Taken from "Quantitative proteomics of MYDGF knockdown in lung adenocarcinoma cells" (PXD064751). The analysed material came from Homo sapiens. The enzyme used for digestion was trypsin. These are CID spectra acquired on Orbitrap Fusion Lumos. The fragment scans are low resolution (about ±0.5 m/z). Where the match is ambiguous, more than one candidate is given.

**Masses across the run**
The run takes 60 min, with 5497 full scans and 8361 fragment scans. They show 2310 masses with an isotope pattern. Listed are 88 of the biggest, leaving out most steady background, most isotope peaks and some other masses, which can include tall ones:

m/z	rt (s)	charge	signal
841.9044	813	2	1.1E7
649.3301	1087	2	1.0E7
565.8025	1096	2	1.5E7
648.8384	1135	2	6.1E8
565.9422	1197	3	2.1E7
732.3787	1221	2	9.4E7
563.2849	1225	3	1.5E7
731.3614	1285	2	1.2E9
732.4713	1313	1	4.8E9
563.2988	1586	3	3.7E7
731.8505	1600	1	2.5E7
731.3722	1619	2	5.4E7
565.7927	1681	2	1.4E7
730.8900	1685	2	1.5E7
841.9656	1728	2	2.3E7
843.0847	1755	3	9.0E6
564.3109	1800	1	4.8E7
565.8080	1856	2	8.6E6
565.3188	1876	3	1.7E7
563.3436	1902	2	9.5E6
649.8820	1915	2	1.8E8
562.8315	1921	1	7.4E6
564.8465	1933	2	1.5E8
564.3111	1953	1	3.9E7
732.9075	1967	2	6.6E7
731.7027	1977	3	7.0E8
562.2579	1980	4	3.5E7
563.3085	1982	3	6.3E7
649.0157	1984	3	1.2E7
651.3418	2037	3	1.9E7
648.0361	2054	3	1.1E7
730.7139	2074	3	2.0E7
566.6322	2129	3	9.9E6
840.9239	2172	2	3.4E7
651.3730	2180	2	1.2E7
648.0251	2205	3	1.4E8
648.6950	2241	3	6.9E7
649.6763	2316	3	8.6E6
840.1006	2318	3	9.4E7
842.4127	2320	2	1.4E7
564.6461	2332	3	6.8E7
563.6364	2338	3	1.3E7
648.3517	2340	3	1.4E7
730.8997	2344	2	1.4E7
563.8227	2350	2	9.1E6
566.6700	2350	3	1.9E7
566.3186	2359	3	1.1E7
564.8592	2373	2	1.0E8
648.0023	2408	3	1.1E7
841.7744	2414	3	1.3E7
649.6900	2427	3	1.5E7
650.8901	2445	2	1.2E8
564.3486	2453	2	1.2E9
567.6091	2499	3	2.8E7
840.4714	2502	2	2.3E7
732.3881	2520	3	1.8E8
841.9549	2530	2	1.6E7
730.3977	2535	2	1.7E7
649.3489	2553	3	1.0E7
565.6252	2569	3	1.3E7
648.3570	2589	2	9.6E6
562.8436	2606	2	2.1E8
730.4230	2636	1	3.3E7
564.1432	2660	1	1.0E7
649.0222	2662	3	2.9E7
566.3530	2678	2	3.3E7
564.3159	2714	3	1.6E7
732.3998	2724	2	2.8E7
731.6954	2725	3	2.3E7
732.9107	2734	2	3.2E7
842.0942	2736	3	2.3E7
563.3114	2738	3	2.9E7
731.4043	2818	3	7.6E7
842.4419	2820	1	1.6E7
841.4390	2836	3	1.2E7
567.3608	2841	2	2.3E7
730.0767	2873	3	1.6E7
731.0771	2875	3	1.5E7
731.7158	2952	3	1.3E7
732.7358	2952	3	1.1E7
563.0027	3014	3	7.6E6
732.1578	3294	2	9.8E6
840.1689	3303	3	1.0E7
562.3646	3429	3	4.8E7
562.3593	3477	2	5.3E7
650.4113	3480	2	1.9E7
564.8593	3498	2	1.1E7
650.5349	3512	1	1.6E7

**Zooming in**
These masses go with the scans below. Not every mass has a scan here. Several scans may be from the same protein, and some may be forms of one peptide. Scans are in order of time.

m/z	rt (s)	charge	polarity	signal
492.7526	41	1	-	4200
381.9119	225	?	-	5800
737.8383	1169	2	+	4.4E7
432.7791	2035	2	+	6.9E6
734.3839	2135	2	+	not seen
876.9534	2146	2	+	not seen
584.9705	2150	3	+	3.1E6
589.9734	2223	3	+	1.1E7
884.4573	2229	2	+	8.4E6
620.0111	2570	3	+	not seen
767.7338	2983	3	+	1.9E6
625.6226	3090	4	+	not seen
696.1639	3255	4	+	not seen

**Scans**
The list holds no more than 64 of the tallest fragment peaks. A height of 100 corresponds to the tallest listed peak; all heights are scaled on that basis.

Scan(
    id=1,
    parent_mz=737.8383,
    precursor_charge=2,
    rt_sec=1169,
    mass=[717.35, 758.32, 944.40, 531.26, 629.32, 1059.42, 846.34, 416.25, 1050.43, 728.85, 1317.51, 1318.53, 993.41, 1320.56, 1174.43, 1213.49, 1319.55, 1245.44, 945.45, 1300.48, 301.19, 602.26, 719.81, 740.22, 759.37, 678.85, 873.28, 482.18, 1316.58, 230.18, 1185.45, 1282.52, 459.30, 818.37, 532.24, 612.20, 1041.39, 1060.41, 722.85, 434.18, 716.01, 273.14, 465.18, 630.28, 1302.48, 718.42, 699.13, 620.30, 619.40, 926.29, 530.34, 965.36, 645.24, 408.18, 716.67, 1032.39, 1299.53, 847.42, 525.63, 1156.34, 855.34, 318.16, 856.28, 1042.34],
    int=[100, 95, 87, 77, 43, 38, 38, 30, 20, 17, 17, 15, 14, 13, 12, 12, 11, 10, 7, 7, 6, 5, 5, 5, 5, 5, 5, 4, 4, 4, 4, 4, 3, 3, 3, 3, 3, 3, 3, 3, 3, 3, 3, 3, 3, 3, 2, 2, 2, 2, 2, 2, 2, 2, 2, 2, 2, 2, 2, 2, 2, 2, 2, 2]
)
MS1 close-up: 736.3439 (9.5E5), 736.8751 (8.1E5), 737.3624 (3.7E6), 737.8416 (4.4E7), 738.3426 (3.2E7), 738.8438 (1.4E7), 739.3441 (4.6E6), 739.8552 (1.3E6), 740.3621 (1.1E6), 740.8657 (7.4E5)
Likeliest peptide: [TMT6plex]-ADDADEFGYSR (prob. 99%)
Protein: Staphylococcal nuclease domain-containing protein 1 (SND1, Q7KZF4)
Fragment annotation: a1 273.14, b1 301.19, y3-NH3 408.18, b2 416.25, y4-NH3 465.18, y4 482.18, y9 2+ 530.34, b3 531.26, b3 M+1 532.24, b4 602.26, y5-NH3 612.20, y5 629.32, y5 M+1 630.28, b5 717.35, b5 M+1 718.42, prec-H2O 2+ 728.85, y6-H2O 740.22, y6 758.32, y6 M+1 759.37, a6 818.37, b6 846.34, b6 M+1 847.42, y7-H2O 855.34, y7 873.28, y8-H2O 926.29, y8 944.40, y8 M+1 945.45, a7 965.36, b7 993.41, b8-H2O 1032.39, y9-H2O 1041.39, b8 1050.43, y9 1059.42, y9 M+1 1060.41, y10 1174.43, a9 1185.45, b9 1213.49, b10-H2O 1282.52, b10 1300.48

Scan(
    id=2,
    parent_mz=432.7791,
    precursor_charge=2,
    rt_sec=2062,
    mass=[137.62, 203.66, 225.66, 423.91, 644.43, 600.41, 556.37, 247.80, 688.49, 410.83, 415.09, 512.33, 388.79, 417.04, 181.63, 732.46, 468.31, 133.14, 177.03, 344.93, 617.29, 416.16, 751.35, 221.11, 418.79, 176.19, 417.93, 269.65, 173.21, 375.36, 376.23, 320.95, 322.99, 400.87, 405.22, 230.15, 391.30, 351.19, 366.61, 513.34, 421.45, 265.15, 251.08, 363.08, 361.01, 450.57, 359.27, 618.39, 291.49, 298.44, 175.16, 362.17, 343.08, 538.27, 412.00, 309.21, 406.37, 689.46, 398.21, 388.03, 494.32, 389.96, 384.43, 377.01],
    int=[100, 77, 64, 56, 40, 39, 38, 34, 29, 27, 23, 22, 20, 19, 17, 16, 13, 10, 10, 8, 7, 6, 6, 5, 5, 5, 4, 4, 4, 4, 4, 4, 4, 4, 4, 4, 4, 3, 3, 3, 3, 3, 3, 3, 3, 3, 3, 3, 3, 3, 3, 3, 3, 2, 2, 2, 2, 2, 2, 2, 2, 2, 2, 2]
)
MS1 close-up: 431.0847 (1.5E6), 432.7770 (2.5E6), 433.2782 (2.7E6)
Likeliest peptide: none found

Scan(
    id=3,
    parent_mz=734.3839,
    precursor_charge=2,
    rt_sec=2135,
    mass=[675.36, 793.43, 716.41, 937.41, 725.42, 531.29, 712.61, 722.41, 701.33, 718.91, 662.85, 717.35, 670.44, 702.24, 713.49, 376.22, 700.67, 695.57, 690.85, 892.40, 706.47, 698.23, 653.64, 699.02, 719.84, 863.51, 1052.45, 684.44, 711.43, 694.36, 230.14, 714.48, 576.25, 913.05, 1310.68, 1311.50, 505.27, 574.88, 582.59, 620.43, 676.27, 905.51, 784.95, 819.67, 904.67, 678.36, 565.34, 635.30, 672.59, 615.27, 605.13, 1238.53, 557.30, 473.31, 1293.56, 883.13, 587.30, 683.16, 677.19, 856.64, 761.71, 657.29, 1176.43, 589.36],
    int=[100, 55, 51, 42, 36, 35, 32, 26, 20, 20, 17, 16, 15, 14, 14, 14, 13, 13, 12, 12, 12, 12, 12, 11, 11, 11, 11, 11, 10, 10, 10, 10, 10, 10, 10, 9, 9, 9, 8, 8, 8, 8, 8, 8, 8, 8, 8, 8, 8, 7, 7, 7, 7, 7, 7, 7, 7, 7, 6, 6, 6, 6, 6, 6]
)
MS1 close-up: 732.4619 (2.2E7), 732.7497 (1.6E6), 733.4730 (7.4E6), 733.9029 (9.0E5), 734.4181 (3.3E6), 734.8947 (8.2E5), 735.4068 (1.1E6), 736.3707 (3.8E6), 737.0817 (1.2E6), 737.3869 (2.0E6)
Likeliest peptide: no confident match

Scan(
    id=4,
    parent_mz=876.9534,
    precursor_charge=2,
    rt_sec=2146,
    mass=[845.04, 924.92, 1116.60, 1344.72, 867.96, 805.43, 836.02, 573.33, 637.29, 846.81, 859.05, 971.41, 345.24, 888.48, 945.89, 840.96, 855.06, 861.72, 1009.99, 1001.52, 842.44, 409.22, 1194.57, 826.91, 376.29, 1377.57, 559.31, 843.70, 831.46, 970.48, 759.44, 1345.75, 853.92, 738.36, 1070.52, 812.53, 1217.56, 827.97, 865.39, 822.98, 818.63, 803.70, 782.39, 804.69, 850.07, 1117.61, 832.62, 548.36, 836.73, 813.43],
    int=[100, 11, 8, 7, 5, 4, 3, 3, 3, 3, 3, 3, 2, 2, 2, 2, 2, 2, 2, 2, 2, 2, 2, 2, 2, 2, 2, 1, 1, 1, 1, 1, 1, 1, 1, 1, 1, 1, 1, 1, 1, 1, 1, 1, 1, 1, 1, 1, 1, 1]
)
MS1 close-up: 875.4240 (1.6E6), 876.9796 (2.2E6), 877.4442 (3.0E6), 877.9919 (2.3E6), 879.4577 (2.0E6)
Likeliest peptide: [TMT6plex]-TVQ[Deamidated]SLEIDLDSM[Oxidation]R (prob. 65%)
Protein: Keratin, type I cytoskeletal 18 (KRT18, P05783) (or a close relative), if the peptide is right
Fragment annotation: y5 637.29, prec-H2O 2+ 867.96, b6 888.48, b8 1116.60, b8 M+1 1117.61, b10 1344.72, b10 M+1 1345.75

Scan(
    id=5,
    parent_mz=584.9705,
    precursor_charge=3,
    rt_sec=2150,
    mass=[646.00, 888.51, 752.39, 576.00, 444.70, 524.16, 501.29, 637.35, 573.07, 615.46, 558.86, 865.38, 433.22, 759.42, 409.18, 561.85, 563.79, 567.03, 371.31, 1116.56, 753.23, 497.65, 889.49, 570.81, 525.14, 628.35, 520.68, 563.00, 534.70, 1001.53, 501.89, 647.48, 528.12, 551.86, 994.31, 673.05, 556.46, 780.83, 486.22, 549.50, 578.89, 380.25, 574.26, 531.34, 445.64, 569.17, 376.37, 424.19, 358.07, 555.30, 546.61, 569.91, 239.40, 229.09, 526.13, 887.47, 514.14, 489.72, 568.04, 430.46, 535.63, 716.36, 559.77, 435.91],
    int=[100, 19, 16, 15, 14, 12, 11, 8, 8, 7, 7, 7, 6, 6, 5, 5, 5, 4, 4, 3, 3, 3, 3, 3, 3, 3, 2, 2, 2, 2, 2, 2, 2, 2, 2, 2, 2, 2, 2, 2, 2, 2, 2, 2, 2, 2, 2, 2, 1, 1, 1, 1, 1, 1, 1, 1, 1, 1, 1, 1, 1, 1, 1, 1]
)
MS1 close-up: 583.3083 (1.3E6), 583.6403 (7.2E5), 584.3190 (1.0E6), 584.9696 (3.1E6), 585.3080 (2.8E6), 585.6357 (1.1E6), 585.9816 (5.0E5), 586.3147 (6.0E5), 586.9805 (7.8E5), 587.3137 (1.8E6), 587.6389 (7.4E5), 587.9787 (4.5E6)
Likeliest peptide: [TMT6plex]-TVQ[Deamidated]SLEIDLDSM[Oxidation]R (prob. 95%)
Protein: Keratin, type I cytoskeletal 18 (KRT18, P05783) (or a close relative)
Fragment annotation: y3 409.18, y7 2+ 433.22, b6 2+ 444.70, y8 2+ 497.65, b7 2+ 501.29, y4 524.16, y4 M+1 525.14, b8 2+ 558.86, b9 2+ 615.46, b4-H2O 628.35, y5 637.35, y6 752.39, y6 M+1 753.23, b5 759.42, y7 865.38, b6 888.51, b6 M+1 889.49, b7 1001.53, b8 1116.56

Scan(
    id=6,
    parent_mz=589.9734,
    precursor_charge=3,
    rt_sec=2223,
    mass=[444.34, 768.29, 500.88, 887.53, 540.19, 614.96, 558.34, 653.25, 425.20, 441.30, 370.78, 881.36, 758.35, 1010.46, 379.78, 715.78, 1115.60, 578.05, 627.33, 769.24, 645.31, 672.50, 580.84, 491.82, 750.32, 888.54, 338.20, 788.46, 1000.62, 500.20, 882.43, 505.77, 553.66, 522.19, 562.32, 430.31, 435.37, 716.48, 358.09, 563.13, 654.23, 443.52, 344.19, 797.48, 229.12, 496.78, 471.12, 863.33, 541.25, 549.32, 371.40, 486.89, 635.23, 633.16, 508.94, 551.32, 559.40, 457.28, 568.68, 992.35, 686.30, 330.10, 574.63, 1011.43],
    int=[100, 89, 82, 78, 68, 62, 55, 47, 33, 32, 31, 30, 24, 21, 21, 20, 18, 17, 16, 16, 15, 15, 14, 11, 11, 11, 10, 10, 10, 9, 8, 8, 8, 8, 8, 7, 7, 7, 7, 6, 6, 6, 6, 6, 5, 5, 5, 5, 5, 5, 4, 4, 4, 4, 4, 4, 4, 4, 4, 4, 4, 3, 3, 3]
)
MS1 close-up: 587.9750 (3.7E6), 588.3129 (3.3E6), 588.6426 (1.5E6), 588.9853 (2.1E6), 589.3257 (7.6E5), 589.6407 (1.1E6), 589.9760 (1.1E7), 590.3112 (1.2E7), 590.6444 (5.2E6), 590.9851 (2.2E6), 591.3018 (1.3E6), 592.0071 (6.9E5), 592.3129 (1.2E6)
Relative to scan 5, the neutral mass is about 15.01 Da heavier. The peaks in common include that scan's b6 2+, b7 2+ and b9 2+.
Likeliest peptide: [TMT6plex]-TVQSLEIDLDSM[Dioxidation]R (prob. 90%)
Protein: Keratin, type I cytoskeletal 18 (KRT18, P05783) (or a close relative)
Fragment annotation: y2 338.20, b5 2+ 379.78, y3 425.20, b2 430.31, b6-H2O 2+ 435.37, y7 2+ 441.30, b6 2+ 444.34, b7-H2O 2+ 491.82, y8-H2O 2+ 496.78, b7 2+ 500.88, y8 2+ 505.77, y4-H2O 522.19, y4 540.19, b8-H2O 2+ 549.32, b3 or b8 2+ 558.34, y9 2+ 562.32, b9 2+ 614.96, b4-H2O 627.33, y5-H2O 635.23, b4 645.31, y5 653.25, y5 M+1 654.23, b10 2+ 672.50, b11 2+ 715.78, y6-H2O 750.32, b5 758.35, y6 768.29, y6 M+1 769.24, b12-H2O 2+ 788.46, b12 2+ 797.48, y7-H2O 863.33, y7 881.36, y7 M+1 882.43, b6 887.53, b6 M+1 888.54, b7 1000.62, y8 1010.46, y8 M+1 1011.43, b8 1115.60

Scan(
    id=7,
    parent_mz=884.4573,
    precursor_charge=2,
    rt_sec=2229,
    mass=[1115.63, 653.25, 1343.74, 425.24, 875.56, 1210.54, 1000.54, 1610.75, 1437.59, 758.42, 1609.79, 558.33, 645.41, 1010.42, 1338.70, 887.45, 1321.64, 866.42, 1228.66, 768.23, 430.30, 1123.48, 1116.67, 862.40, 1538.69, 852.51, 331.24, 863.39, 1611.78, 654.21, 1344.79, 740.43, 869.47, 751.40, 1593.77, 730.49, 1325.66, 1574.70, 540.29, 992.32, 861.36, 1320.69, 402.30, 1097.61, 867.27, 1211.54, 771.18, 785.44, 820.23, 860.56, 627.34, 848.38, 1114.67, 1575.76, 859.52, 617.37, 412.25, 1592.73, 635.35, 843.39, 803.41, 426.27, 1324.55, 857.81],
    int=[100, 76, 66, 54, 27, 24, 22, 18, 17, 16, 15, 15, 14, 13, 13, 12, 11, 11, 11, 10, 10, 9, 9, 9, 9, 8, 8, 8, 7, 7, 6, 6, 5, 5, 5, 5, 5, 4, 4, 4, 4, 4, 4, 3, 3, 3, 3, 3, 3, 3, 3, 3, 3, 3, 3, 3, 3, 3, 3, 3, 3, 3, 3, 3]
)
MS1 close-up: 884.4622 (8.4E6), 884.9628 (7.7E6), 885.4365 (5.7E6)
Same neutral mass as scan 6, at another charge and at about the same time. Shared peaks include scan 6's b5, b6, b7, b8, y3, y5, y6 and y8.
Likeliest peptide: [TMT6plex]-TVQSLEIDLDSM[Dioxidation]R (prob. 85%)
Protein: Keratin, type I cytoskeletal 18 (KRT18, P05783) (or a close relative)
Fragment annotation: b1 331.24, a2 402.30, b2-H2O 412.25, y3 425.24, y3 M+1 426.27, b2 430.30, b3 558.33, a4 617.37, b4-H2O 627.34, y5-H2O 635.35, b4 645.41, y5 653.25, y5 M+1 654.21, a5 730.49, b5-H2O 740.43, b5 758.42, y6 768.23, a6 859.52, b6-H2O 869.47, prec-H2O 2+ 875.56, b6 887.45, y8-H2O 992.32, b7 1000.54, y8 1010.42, b8-H2O 1097.61, b8 1115.63, b8 M+1 1116.67, y9 1123.48, y10 1210.54, y10 M+1 1211.54, b9 1228.66, y11-H2O 1320.69, y11-NH3 1321.64, b10-H2O 1325.66, y11 1338.70, b10 1343.74, b10 M+1 1344.79, y12 1437.59, b12 1593.77

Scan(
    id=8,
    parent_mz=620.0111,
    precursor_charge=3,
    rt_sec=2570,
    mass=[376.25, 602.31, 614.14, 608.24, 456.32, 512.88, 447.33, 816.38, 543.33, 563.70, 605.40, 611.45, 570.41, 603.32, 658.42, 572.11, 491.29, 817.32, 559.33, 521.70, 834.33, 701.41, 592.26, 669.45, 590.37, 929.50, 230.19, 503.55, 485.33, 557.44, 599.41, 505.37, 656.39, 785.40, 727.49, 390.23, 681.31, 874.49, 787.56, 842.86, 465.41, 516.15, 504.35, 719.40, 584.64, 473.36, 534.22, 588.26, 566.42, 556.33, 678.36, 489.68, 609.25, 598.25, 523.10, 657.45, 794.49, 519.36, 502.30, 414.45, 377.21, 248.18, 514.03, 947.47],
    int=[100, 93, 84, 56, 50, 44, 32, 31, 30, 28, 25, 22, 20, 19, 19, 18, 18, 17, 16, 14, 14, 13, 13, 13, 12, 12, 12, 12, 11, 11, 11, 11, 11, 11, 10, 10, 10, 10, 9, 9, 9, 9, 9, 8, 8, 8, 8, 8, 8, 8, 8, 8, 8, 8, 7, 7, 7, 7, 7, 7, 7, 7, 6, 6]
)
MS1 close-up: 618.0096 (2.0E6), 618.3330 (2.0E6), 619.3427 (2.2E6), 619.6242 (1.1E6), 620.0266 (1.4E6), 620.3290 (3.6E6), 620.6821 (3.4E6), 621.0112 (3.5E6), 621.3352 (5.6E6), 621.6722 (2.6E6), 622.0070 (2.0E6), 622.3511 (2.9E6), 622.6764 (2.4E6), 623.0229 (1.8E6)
Likeliest peptide: no reliable match

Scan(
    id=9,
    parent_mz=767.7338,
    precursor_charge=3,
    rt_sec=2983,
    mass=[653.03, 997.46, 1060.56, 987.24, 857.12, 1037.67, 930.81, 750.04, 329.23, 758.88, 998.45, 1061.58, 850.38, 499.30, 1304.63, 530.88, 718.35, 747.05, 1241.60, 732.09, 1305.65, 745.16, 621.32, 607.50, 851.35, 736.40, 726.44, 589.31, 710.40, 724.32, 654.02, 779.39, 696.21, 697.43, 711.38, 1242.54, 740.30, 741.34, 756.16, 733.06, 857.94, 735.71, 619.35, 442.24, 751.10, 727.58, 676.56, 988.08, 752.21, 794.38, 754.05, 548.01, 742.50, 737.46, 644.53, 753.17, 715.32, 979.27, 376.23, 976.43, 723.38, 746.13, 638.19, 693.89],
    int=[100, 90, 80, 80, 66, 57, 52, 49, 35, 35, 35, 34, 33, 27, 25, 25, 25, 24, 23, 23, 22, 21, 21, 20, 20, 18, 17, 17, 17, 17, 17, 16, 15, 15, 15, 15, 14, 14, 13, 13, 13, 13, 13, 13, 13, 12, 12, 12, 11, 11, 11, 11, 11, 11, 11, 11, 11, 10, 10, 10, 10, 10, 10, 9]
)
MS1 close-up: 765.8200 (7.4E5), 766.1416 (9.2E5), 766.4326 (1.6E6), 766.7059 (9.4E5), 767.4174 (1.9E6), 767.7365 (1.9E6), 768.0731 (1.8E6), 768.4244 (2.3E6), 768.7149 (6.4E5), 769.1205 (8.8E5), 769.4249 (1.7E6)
Likeliest peptide: [TMT6plex]-WYAEAM[Oxidation]PFPLNFFLPGR (prob. 99%)
Protein: Metaxin-1 (MTX1, Q13505)
Fragment annotation: y3 329.23, y4 442.24, y9 2+ 530.88, y5 589.31, b8 2+ 621.32, y11 2+ 653.03, y6-H2O 718.35, y12 2+ or b10 2+ 726.44, y6 736.40, y6 M+1 737.46, b4 779.39, y7 or b5 850.38, b12 2+ 857.12, b13 2+ 930.81, b14 2+ 987.24, b6 997.46, b6 M+1 998.45, y9 1060.56, y9 M+1 1061.58, b8 1241.60, b8 M+1 1242.54, y11 1304.63, y11 M+1 1305.65

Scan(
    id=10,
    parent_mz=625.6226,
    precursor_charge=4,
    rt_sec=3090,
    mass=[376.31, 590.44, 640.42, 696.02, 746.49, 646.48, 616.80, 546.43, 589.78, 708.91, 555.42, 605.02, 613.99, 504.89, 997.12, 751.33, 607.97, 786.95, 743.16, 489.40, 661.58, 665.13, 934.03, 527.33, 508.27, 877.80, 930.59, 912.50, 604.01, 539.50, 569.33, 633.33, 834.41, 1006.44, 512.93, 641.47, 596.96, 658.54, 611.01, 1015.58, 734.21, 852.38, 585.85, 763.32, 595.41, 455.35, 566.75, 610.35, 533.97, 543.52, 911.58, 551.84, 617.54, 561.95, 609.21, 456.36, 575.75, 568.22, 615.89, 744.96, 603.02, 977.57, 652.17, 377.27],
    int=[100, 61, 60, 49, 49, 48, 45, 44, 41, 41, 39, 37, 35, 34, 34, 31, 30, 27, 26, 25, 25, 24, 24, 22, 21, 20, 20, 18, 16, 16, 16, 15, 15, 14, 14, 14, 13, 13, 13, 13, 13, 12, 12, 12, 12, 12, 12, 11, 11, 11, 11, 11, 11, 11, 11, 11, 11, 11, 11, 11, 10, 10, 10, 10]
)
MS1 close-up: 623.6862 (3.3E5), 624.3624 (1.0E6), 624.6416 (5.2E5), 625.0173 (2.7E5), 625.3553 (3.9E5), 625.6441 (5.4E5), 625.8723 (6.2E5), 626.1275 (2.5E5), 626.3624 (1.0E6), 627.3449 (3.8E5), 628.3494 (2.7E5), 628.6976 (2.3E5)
Likeliest peptide: [TMT6plex]-ALLLPDYYLVTVM[Dioxidation]LSGIK[TMT6plex] (prob. 90%)
Protein: Staphylococcal nuclease domain-containing protein 1 (SND1, Q7KZF4)
Fragment annotation: y1 376.31, y1 M+1 377.27, y2 489.40, y7 2+ 504.89, b3 527.33, y3 546.43, y8 2+ 555.42, y9 2+ 605.02, y4 633.33, b4 640.42, b4 M+1 641.47, b9 2+ 646.48, y10 2+ 661.58, b10 2+ 696.02, y11 2+ 743.16, y5 746.49, b13 2+ 877.80, y14 2+ 930.59, b14 2+ 934.03, b15 2+ 977.57, b16-H2O 2+ 997.12, b7 1015.58

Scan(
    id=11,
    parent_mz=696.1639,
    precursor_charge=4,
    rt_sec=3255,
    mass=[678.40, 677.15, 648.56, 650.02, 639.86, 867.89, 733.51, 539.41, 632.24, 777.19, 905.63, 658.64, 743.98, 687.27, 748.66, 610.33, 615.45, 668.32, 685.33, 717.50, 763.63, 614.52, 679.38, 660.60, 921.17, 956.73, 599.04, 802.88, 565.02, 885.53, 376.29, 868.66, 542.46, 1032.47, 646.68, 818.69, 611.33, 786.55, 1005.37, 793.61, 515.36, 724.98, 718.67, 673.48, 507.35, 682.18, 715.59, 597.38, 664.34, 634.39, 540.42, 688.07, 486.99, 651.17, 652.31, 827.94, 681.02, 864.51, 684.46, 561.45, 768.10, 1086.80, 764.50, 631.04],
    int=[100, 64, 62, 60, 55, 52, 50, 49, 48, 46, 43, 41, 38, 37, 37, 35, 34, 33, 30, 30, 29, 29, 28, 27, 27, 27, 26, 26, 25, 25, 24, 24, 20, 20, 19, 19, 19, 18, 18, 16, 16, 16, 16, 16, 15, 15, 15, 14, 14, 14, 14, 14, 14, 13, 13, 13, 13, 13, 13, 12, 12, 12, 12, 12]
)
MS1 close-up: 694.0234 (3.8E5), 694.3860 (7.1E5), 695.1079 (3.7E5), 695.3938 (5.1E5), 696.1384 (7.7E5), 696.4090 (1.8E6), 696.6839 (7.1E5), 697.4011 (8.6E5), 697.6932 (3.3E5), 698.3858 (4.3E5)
Likeliest peptide: [TMT6plex]-IDNSVLVLIVGLSTVGAGAYAYK[TMT6plex] (prob. 99%)
Protein: Apoptosis-inducing factor 1, mitochondrial (AIFM1, O95831)
Fragment annotation: y1 376.29, y7 2+ 486.99, y2 539.41, y2 M+1 540.42, y9 2+ 565.02, y3 610.33, y10 2+ 615.45, y11 2+ 658.64, b11 2+ 677.15, y12 2+ 715.59, b12 2+ 733.51, y13 2+ 743.98, b13 2+ 777.19, y14 2+ 793.61, b14-H2O 2+ 818.69, b16 2+ 905.63, b19 2+ 1005.37, b20 2+ 1086.80

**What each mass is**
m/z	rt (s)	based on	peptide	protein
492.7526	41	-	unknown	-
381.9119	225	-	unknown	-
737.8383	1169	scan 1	[TMT6plex]-ADDADEFGYSR	SND1
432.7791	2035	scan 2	unknown	-
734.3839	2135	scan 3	unknown	-
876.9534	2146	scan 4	[TMT6plex]-TVQ[Deamidated]SLEIDLDSM[Oxidation]R (uncertain)	KRT18 (or a close relative), if the peptide is right
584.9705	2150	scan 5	[TMT6plex]-TVQ[Deamidated]SLEIDLDSM[Oxidation]R	KRT18 (or a close relative)
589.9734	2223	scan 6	[TMT6plex]-TVQSLEIDLDSM[Dioxidation]R	KRT18 (or a close relative)
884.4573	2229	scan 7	[TMT6plex]-TVQSLEIDLDSM[Dioxidation]R	KRT18 (or a close relative)
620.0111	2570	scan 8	unknown	-
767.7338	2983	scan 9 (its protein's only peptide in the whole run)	[TMT6plex]-WYAEAM[Oxidation]PFPLNFFLPGR	MTX1 (rests on one peptide)
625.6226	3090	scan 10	[TMT6plex]-ALLLPDYYLVTVM[Dioxidation]LSGIK[TMT6plex]	SND1
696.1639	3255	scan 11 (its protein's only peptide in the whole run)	[TMT6plex]-IDNSVLVLIVGLSTVGAGAYAYK[TMT6plex]	AIFM1 (rests on one peptide)

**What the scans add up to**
- Scans 1 and 10: 2 peptides of Staphylococcal nuclease domain-containing protein 1 (SND1, Q7KZF4). These scans cover residues 210-227 and 900-910 of its 910 residues.